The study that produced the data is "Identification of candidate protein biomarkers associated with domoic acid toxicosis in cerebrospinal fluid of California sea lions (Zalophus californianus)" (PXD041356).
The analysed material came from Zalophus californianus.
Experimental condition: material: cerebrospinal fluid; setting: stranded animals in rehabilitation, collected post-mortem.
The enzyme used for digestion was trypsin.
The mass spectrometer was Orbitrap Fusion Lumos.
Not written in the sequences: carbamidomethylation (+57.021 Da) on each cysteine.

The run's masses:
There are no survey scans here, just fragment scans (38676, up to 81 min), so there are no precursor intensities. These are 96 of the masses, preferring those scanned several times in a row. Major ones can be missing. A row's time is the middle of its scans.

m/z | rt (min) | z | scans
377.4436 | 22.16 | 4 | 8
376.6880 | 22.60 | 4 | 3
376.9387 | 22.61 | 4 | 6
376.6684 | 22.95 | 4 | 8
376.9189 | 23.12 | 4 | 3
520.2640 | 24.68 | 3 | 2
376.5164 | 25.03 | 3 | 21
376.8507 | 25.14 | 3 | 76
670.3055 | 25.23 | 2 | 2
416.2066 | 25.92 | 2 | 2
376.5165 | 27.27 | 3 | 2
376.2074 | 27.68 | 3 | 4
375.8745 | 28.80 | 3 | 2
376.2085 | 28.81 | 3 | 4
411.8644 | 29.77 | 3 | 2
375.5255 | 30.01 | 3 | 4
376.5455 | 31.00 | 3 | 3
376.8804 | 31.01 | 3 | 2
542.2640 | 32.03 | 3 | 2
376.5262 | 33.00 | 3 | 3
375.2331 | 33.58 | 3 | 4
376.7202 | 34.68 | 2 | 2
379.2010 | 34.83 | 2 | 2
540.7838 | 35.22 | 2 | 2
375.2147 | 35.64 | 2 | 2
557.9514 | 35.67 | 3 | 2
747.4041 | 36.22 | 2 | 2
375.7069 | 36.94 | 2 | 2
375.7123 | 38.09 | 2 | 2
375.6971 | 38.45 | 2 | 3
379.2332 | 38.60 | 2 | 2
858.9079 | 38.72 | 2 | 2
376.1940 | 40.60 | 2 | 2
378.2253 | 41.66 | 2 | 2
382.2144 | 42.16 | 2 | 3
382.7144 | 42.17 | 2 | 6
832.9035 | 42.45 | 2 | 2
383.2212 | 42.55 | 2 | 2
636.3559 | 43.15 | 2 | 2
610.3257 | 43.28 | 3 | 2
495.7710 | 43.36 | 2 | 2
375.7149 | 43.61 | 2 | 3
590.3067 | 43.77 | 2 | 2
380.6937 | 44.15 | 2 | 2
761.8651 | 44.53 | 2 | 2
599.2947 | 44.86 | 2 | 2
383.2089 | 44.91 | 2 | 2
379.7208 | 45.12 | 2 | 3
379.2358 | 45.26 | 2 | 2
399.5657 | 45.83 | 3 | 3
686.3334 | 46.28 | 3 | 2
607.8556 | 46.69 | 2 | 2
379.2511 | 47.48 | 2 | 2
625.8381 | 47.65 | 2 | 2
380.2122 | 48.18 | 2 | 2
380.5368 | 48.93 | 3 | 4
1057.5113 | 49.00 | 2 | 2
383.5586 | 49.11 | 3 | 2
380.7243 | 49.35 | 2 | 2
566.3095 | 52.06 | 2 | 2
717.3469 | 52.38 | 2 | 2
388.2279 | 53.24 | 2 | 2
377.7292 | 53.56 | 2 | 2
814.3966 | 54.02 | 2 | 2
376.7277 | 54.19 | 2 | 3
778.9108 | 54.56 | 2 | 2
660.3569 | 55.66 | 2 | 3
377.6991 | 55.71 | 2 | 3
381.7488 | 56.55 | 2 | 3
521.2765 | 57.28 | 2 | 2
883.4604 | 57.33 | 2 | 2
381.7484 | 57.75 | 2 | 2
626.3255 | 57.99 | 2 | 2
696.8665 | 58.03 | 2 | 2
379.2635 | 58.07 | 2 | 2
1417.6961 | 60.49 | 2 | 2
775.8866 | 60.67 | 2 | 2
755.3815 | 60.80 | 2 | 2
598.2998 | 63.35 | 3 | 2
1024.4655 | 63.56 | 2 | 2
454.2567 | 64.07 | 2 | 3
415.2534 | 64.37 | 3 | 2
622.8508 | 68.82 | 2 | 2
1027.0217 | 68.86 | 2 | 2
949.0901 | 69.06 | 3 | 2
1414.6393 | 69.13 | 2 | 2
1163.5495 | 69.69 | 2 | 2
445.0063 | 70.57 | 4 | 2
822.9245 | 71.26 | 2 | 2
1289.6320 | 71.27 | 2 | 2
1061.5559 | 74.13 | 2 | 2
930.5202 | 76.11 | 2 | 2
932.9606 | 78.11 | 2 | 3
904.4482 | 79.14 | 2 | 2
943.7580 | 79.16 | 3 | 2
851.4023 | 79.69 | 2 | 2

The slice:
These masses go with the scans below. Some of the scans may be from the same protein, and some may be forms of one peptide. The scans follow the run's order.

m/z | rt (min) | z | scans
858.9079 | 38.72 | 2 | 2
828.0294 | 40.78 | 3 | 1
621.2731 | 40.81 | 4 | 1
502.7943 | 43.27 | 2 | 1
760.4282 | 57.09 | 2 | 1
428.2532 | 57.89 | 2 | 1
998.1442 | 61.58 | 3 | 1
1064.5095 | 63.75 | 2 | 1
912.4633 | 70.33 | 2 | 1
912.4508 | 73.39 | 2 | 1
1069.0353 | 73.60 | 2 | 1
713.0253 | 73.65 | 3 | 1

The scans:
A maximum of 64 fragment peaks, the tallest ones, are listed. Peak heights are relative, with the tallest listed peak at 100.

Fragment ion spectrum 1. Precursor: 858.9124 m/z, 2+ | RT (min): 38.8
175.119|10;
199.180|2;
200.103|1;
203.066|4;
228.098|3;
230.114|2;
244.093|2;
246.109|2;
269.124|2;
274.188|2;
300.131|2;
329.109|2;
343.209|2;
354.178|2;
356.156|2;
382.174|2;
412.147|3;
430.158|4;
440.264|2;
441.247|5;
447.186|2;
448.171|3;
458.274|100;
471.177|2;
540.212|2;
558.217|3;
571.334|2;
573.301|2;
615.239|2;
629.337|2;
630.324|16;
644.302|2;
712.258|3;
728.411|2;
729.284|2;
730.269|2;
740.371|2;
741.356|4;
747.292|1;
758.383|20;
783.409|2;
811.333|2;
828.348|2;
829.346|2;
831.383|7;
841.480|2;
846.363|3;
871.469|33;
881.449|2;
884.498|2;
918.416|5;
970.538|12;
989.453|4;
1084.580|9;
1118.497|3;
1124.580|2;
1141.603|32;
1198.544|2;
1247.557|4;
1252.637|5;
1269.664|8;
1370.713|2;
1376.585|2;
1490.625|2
Assignments: 175.119 [y1] | 274.188 [y2] | 458.274 [y4] | 573.301 [y5] | 630.324 [y6] | 758.383 [y7] | 871.469 [y8] | 970.538 [y9] | 1084.580 [y10] | 1141.603 [y11] | 1269.664 [y12] | 1370.713 [y13] | 203.066 [b2] | 448.171 [b5] | 747.292 [b8] | 846.363 [b9] | 343.209 [y3-18] | 440.264 [y4-18] | 441.247 [y4-17] | 740.371 [y7-18] | 741.356 [y7-17] | 1124.580 [y11-17] | 1252.637 [y12-17] | 329.109 [b4-18] | 430.158 [b5-18] | 558.217 [b6-18] | 615.239 [b7-18] | 729.284 [b8-18] | 730.269 [b8-17] | 828.348 [b9-18] | 829.346 [b9-17] | 228.098 [int SGT-18] | 230.114 [int TQ] | 246.109 [int SGT] | 300.131 [int QGN]
Proposed sequence: SDSGTQGNVLQGDPSVR, probability 99%
Looks chimeric with: ILNEEEASPQGQMDR/2 at m/z 858.90, with 831.383 [y7] | 918.416 [y8] | 989.453 [y9] | 1118.497 [y10] | 1376.585 [y12] | 1490.625 [y13]

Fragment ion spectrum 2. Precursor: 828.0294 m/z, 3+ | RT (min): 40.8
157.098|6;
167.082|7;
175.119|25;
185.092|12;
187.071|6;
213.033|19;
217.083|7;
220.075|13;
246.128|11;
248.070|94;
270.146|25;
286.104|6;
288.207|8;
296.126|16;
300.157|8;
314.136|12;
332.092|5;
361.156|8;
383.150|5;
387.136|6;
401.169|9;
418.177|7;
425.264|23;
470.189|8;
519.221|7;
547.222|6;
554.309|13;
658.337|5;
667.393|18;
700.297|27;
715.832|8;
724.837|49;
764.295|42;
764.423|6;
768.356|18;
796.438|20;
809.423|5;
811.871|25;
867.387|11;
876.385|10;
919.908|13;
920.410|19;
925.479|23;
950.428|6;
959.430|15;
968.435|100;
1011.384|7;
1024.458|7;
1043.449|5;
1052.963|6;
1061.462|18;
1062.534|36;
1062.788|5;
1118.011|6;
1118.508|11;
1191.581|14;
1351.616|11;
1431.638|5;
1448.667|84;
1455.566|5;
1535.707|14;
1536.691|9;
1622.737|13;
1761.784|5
Assignments: 175.119 [y1] | 288.207 [y2] | 425.264 [y3] | 554.309 [y4] | 667.393 [y5] | 796.438 [y6] | 925.479 [y7] | 1062.534 [y8] | 1191.581 [y9] | 1351.616 [y10] | 1448.667 [y11] | 724.837 [y11^2] | 1535.707 [y12] | 768.356 [y12^2] | 1622.737 [y13] | 811.871 [y13^2] | 876.385 [y14^2] | 919.908 [y15^2] | 968.435 [y16^2] | 1061.462 [y18^2] | 1118.011 [y19^2] | 248.070 [b2] | 361.156 [b3] | 418.177 [b4] | 547.222 [b5] | 1431.638 [y11-17] | 715.832 [y11-18^2] | 867.387 [y14-18^2] | 959.430 [y16-18^2] | 1052.963 [y18-17^2] | 220.075 [a2] | 157.098 [int PS-28] | 167.082 [int PS-18] | 185.092 [int PS] | 187.071 [int GE] | 217.083 [int SE] | 296.126 [int EPS-18] | 300.157 [int IGE] | 314.136 [int EPS] | 387.136 [int PCE] | 401.169 [int PSES] | 920.410 [y15^2 isotope] | 1118.508 [y19^2 isotope]
Proposed sequence: SCIGEPSESSPCEHEELEHLR, probability 99%

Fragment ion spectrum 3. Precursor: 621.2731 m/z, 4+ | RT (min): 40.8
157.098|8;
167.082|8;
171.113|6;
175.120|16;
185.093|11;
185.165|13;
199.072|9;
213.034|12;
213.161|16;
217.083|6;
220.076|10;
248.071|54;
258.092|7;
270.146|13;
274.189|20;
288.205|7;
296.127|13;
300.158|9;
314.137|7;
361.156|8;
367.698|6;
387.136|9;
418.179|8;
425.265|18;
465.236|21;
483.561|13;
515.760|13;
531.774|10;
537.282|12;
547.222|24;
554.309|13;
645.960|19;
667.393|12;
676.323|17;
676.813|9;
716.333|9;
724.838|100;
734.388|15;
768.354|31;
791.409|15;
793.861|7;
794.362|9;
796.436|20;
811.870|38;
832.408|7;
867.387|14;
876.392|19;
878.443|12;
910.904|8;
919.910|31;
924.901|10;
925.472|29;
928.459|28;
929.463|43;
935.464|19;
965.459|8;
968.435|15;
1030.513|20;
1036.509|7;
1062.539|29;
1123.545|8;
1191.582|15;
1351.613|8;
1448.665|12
Same neutral mass as scan 2, in a different charge state and at about the same time. The peaks in common include that scan's y10, y11, y11^2, y12^2, y13^2, y14^2, y15^2 and y16^2.
Assignments: 175.120 [y1] | 288.205 [y2] | 425.265 [y3] | 554.309 [y4] | 667.393 [y5] | 796.436 [y6] | 925.472 [y7] | 1062.539 [y8] | 531.774 [y8^2] | 1191.582 [y9] | 1351.613 [y10] | 1448.665 [y11] | 724.838 [y11^2] | 483.561 [y11^3] | 768.354 [y12^2] | 811.870 [y13^2] | 876.392 [y14^2] | 919.910 [y15^2] | 968.435 [y16^2] | 645.960 [y16^3] | 248.071 [b2] | 361.156 [b3] | 418.179 [b4] | 547.222 [b5] | 537.282 [y4-17] | 867.387 [y14-18^2] | 910.904 [y15-18^2] | 220.076 [a2] | 157.098 [int PS-28] | 167.082 [int PS-18] | 171.113 [int IG] | 185.093 [int PS] | 199.072 [int SE-18] | 217.083 [int SE] | 258.092 [int PC] | 296.127 [int EPS-18] | 300.158 [int IGE] | 314.137 [int EPS] | 387.136 [int PCE]
Proposed sequence: SCIGEPSESSPCEHEELEHLR, probability 99%
Looks chimeric with: HASLQTTSTGSGPFTDVR/3 at m/z 621.31, with 274.189 [y2] | 734.388 [y6] | 791.409 [y7] | 878.443 [y8] | 935.464 [y9] | 1036.509 [y10] | 1123.545 [y11]

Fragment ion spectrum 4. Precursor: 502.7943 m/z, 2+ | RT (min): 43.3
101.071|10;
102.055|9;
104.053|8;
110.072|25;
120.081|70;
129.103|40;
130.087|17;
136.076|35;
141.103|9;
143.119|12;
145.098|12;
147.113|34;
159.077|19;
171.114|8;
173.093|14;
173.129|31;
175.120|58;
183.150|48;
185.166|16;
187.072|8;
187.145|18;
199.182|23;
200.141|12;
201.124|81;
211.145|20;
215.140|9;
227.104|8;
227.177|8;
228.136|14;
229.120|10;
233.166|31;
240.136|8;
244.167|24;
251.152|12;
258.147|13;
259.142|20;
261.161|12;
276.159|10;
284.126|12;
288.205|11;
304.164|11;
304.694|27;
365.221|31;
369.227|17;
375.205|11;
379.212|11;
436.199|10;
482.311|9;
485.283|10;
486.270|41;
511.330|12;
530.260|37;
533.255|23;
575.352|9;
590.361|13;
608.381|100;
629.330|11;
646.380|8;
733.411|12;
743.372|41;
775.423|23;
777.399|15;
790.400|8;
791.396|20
Assignments: 147.113 [y1] | 244.167 [y2] | 511.330 [y5] | 608.381 [y6] | 304.694 [y6^2] | 187.072 [b2] | 284.126 [b3] | 129.103 [y1-18] | 130.087 [y1-17] | 159.077 [a2]
Proposed sequence: DAPLPPAVPK, probability 99%

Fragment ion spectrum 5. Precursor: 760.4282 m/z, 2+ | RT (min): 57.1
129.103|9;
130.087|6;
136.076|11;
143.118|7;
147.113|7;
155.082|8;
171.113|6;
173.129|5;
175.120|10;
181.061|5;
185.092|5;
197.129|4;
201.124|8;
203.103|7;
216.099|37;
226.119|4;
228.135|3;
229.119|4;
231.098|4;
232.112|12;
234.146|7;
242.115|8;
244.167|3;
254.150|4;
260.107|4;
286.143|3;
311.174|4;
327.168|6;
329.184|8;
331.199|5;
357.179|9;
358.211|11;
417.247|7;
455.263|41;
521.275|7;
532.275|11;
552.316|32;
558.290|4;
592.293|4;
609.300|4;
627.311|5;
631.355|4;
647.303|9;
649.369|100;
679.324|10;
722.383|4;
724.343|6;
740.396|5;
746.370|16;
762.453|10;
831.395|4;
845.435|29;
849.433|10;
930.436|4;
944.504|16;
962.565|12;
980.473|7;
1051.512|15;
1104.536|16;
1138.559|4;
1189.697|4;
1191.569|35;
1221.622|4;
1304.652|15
Assignments: 147.113 [y1] | 358.211 [y4] | 455.263 [y5] | 552.316 [y6] | 649.369 [y7] | 762.453 [y8] | 962.565 [y10] | 1189.697 [y13] | 203.103 [b2] | 558.290 [b7] | 129.103 [y1-18] | 130.087 [y1-17] | 185.092 [b2-18] | 242.115 [b3-18] | 627.311 [b8-18] | 740.396 [b9-18] | 228.135 [int GGL]
Proposed sequence: TTGAGGLSLLPPPPGGK, probability 99%
Looks chimeric with: SQLSCVVVDDIER/2 at m/z 760.38, with 175.120 [y1] | 216.099 [b2] | 329.184 [b3] | 417.247 [y3] | 532.275 [y4] | 647.303 [y5] | 746.370 [y6] | 845.435 [y7] | 944.504 [y8] | 1104.536 [y9] | 1191.569 [y10] | 1304.652 [y11]

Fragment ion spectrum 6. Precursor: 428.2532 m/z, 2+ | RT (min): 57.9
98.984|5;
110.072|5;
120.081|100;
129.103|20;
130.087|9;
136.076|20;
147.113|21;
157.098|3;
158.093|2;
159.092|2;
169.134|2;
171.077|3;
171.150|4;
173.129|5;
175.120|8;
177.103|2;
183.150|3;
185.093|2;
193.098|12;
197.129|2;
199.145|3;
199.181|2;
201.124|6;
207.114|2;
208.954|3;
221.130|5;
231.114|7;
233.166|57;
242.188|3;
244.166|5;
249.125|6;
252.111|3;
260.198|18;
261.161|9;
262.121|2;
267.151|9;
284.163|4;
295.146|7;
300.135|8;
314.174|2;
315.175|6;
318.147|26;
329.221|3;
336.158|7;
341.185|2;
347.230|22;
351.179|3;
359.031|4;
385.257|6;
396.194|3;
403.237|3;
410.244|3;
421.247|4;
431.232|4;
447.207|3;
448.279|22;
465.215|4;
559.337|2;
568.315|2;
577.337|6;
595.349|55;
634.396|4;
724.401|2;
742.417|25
Assignments: 147.113 [y1] | 260.198 [y2] | 347.230 [y3] | 448.279 [y4] | 595.349 [y5] | 742.417 [y6] | 261.161 [b2] | 129.103 [y1-18] | 130.087 [y1-17] | 242.188 [y2-18] | 329.221 [y3-18] | 577.337 [y5-18] | 724.401 [y6-18] | 233.166 [a2] | 173.129 [int SL-28] | 201.124 [int SL] | 221.130 [int FT-28] | 231.114 [int FT-18] | 249.125 [int FT] | 267.151 [int FF-28] | 295.146 [int FF] | 318.147 [int FTS-18] | 336.158 [int FTS] | 396.194 [int FFT] | 120.081 [F immonium]
Proposed sequence: LFFTSLK, probability 99%

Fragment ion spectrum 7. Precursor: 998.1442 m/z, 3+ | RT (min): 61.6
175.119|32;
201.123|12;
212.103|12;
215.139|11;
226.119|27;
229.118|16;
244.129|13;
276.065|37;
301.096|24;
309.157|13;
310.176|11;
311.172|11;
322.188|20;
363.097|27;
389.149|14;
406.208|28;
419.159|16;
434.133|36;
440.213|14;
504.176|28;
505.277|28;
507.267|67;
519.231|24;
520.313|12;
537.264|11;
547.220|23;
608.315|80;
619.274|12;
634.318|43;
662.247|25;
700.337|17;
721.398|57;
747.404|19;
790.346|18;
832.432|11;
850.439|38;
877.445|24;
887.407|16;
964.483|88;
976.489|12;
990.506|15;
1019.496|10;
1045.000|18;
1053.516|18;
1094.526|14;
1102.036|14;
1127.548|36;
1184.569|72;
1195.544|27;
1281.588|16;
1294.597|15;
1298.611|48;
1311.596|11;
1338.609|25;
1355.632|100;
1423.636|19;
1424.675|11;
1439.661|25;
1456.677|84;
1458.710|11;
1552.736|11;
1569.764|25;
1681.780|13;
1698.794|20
Assignments: 175.119 [y1] | 322.188 [y2] | 507.267 [y4] | 608.315 [y5] | 721.398 [y6] | 850.439 [y7] | 964.483 [y8] | 1127.548 [y9] | 1184.569 [y10] | 1298.611 [y11] | 1355.632 [y12] | 1456.677 [y13] | 1569.764 [y14] | 1698.794 [y15] | 1053.516 [y19^2] | 1102.036 [y20^2] | 434.133 [b4] | 547.220 [b5] | 662.247 [b6] | 790.346 [b7] | 1195.544 [b11] | 1294.597 [b12] | 832.432 [y7-18] | 1281.588 [y11-17] | 1338.609 [y12-17] | 1439.661 [y13-17] | 1552.736 [y14-17] | 1681.780 [y15-17] | 1045.000 [y19-17^2] | 301.096 [b3-18] | 201.123 [int DL-28] | 212.103 [int PN] | 215.139 [int LT] | 229.118 [int DL] | 244.129 [int DK] | 276.065 [int CD] | 309.157 [int PPN] | 311.172 [int PNV] | 363.097 [int SCD] | 389.149 [int CDL] | 406.208 [int PPPN] | 440.213 [int PNVE] | 504.176 [int CDLD] | 505.277 [int PPPNV] | 537.264 [int PPNVE] | 634.318 [int PPPNVE]
Proposed sequence: ASCDLDKPPPNVELTGNGYNELTGQFR, probability 99%

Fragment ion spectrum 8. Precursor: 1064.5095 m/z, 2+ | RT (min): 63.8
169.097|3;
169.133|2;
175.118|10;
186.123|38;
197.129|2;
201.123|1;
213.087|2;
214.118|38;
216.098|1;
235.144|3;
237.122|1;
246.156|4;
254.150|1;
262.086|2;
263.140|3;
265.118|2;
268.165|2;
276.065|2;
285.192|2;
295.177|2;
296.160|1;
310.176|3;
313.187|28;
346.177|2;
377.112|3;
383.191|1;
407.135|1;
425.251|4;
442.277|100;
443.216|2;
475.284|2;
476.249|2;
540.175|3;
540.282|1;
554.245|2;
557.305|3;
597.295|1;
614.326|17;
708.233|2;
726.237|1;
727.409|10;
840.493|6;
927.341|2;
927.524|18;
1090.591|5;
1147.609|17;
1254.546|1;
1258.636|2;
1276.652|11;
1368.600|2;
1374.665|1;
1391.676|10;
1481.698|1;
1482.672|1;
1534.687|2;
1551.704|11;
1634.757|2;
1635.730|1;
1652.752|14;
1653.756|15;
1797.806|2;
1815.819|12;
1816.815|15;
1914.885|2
Assignments: 175.118 [y1] | 246.156 [y2] | 442.277 [y4] | 557.305 [y5] | 614.326 [y6] | 727.409 [y7] | 840.493 [y8] | 927.524 [y9] | 1090.591 [y10] | 1147.609 [y11] | 1276.652 [y12] | 1391.676 [y13] | 1551.704 [y14] | 1652.752 [y15] | 1815.819 [y16] | 1914.885 [y17] | 214.118 [b2] | 313.187 [b3] | 476.249 [b4] | 425.251 [y4-17] | 540.282 [y5-17] | 597.295 [y6-17] | 1258.636 [y12-18] | 1534.687 [y14-17] | 1634.757 [y15-18] | 1635.730 [y15-17] | 1797.806 [y16-18] | 295.177 [b3-18] | 296.160 [b3-17] | 186.123 [a2] | 285.192 [a3] | 169.133 [int PV-28] | 197.129 [int PV] | 201.123 [int SL] | 213.087 [int DP] | 235.144 [int VY-28] | 237.122 [int YT-28] | 262.086 [int TC] | 263.140 [int VY] | 265.118 [int YT] | 268.165 [int PVA] | 276.065 [int CD] | 377.112 [int TCD] | 383.191 [int IGDP] | 540.175 [int YTCD] | 1653.756 [y15 isotope] | 1816.815 [y16 isotope]
Proposed sequence: NVVYTCDEGYSLIGDPVAR, probability 99%

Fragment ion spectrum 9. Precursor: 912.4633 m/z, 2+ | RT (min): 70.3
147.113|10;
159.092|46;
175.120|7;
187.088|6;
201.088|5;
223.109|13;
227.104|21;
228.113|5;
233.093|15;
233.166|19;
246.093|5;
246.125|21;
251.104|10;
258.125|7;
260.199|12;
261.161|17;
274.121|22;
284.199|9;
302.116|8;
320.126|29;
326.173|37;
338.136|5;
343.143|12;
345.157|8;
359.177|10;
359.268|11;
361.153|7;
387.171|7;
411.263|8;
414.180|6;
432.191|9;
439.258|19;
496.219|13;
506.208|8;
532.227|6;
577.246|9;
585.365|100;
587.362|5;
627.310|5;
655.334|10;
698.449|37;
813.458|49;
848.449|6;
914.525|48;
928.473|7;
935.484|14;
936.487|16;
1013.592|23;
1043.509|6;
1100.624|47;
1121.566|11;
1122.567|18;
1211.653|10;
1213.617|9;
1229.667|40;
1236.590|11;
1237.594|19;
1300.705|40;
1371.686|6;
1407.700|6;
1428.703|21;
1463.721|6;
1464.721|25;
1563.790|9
Assignments: 147.113 [y1] | 260.199 [y2] | 359.268 [y3] | 585.365 [y5] | 698.449 [y6] | 914.525 [y8] | 1013.592 [y9] | 1100.624 [y10] | 1229.667 [y11] | 1300.705 [y12] | 251.104 [b2] | 338.136 [b3] | 1211.653 [y11-18] | 233.093 [b2-18] | 320.126 [b3-18] | 506.208 [b4-18] | 577.246 [b5-18] | 223.109 [a2] | 201.088 [int AE] | 227.104 [int PE] | 246.125 [int SW-28] | 258.125 [int WA] | 274.121 [int SW] | 326.173 [int DLP] | 343.143 [int SSW-18] | 345.157 [int SWA] | 361.153 [int SSW] | 387.171 [int WAE] | 432.191 [int SSWA] | 439.258 [int LPEV] | 159.092 [W immonium]
Proposed sequence: YSSWAESVTDLPEVIK, probability 99%
Looks chimeric with: LFVGGLDWSTTQETLR/2 at m/z 911.97, with 175.120 [y1] | 261.161 [b2] | 587.362 [b6] | 848.449 [y7] | 935.484 [y8] | 1121.566 [y9] | 1236.590 [y10] | 1463.721 [y13]

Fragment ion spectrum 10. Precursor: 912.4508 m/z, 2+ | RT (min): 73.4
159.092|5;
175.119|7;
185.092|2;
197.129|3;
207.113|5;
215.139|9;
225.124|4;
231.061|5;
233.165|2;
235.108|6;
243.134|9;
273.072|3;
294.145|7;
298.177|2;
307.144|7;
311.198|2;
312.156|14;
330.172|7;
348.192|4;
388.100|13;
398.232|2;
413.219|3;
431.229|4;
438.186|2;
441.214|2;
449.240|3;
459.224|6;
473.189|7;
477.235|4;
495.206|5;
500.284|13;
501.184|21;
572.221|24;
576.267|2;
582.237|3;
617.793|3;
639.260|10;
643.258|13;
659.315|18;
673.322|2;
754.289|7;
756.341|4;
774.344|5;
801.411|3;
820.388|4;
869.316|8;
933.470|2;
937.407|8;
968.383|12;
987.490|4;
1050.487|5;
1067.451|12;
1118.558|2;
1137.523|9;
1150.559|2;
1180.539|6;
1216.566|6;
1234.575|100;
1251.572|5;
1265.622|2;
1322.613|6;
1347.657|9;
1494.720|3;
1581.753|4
Assignments: 175.119 [y1] | 659.315 [y5] | 774.344 [y6] | 937.407 [y7] | 1050.487 [y8] | 1137.523 [y9] | 1234.575 [y10] | 617.793 [y10^2] | 1347.657 [y11] | 1494.720 [y12] | 1581.753 [y13] | 243.134 [b2] | 477.235 [b4] | 1216.566 [y10-18] | 225.124 [b2-18] | 312.156 [b3-18] | 459.224 [b4-18] | 215.139 [a2] | 449.240 [a4] | 185.092 [int PS] | 207.113 [int SF-28] | 235.108 [int SF] | 298.177 [int LPS] | 348.192 [int LSF] | 576.267 [int PSLYD]
Proposed sequence: ELSFLPSLYDYSAYR, probability 99%
Looks chimeric with: LTSEEFNAIFTFYDK/2 at m/z 912.94, with 673.322 [y5] | 820.388 [y6] | 933.470 [y7] | 1118.558 [y9] | 1265.622 [y10]

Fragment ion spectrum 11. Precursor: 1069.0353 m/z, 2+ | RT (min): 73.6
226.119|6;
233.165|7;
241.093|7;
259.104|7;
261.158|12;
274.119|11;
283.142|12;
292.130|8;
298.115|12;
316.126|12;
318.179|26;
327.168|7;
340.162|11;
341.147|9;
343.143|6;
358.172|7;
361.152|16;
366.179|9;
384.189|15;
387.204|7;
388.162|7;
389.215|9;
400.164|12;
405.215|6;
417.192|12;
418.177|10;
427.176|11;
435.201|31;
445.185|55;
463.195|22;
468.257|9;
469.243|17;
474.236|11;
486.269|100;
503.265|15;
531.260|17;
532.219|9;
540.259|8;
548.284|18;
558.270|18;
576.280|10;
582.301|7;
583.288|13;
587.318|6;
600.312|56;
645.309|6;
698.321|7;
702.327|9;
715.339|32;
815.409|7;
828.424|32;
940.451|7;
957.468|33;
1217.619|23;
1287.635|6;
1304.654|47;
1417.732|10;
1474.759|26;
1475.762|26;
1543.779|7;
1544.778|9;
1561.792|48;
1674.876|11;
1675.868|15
Assignments: 261.158 [y2] | 318.179 [y3] | 389.215 [y4] | 486.269 [y5] | 600.312 [y6] | 715.339 [y7] | 828.424 [y8] | 957.468 [y9] | 1217.619 [y11] | 1304.654 [y12] | 1417.732 [y13] | 1474.759 [y14] | 1561.792 [y15] | 1674.876 [y16] | 259.104 [b4] | 316.126 [b5] | 463.195 [b6] | 576.280 [b7] | 469.243 [y5-17] | 583.288 [y6-17] | 1287.635 [y12-17] | 1543.779 [y15-18] | 1544.778 [y15-17] | 241.093 [b4-18] | 298.115 [b5-18] | 445.185 [b6-18] | 558.270 [b7-18] | 702.327 [b9-18] | 815.409 [b10-18] | 435.201 [a6] | 548.284 [a7] | 226.119 [int PAG] | 274.119 [int SGF-18] | 283.142 [int NPA] | 292.130 [int SGF] | 340.162 [int NPAG] | 405.215 [int SGFI] | 1475.762 [y14 isotope] | 1675.868 [y16 isotope]
Proposed sequence: GGGSGFISGLSFLELDNPAGNK, probability 99%

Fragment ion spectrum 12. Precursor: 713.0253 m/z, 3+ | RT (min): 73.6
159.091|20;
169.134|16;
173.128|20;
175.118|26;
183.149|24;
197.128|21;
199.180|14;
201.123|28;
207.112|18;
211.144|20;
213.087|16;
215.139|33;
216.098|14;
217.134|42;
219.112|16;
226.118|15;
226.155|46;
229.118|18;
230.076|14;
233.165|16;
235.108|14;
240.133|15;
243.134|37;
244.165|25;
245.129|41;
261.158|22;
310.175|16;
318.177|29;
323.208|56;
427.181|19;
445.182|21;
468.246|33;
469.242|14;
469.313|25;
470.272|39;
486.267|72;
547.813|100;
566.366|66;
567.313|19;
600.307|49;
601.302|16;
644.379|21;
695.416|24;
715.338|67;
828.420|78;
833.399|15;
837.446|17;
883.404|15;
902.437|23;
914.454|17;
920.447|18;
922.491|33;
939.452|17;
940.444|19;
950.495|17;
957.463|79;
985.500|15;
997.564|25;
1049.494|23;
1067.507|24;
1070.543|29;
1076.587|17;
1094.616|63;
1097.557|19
Same neutral mass as scan 11, at another charge and at about the same time. Shared peaks include scan 11's y2, y3, y5, y6, y7, y8 and y9.
Assignments: 261.158 [y2] | 318.177 [y3] | 486.267 [y5] | 600.307 [y6] | 715.338 [y7] | 828.420 [y8] | 957.463 [y9] | 1070.543 [y10] | 920.447 [b11] | 1067.507 [b12] | 469.242 [y5-17] | 939.452 [y9-18] | 940.444 [y9-17] | 445.182 [b6-18] | 902.437 [b11-18] | 1049.494 [b12-18] | 226.118 [int PAG]
Proposed sequence: GGGSGFISGLSFLELDNPAGNK, probability 90%

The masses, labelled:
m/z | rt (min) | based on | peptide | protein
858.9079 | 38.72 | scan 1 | SDSGTQGNVLQGDPSVR | Complement component C7 (A0A6J2E426)
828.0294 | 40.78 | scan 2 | SCIGEPSESSPCEHEELEHLR | Complement component C7 (A0A6J2E426)
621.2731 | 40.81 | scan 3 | SCIGEPSESSPCEHEELEHLR | Complement component C7 (A0A6J2E426)
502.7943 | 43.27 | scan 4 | DAPLPPAVPK | Complement component C7 (A0A6J2E426)
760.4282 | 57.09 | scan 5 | TTGAGGLSLLPPPPGGK | NECAP1
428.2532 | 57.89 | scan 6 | LFFTSLK | Complement component C7 (A0A6J2E426)
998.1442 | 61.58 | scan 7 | ASCDLDKPPPNVELTGNGYNELTGQFR | Complement component C7 (A0A6J2E426)
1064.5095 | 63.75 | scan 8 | NVVYTCDEGYSLIGDPVAR | Complement component C7 (A0A6J2E426)
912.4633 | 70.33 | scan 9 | YSSWAESVTDLPEVIK | Complement component C7 (A0A6J2E426)
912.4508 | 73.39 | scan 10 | ELSFLPSLYDYSAYR | Complement component C7 (A0A6J2E426)
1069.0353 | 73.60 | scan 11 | GGGSGFISGLSFLELDNPAGNK | Complement component C7 (A0A6J2E426)
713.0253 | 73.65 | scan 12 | GGGSGFISGLSFLELDNPAGNK | Complement component C7 (A0A6J2E426)

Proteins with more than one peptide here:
- Scans 1, 2, 3, 4, 6, 7, 8, 9, 10, 11 and 12: 9 peptides of Complement component C7 (C7, A0A6J2E426). These scans cover residues 126-152, 279-293, 344-350, 362-400, 403-418, 534-554, 594-612 and 692-701 of its 843 residues.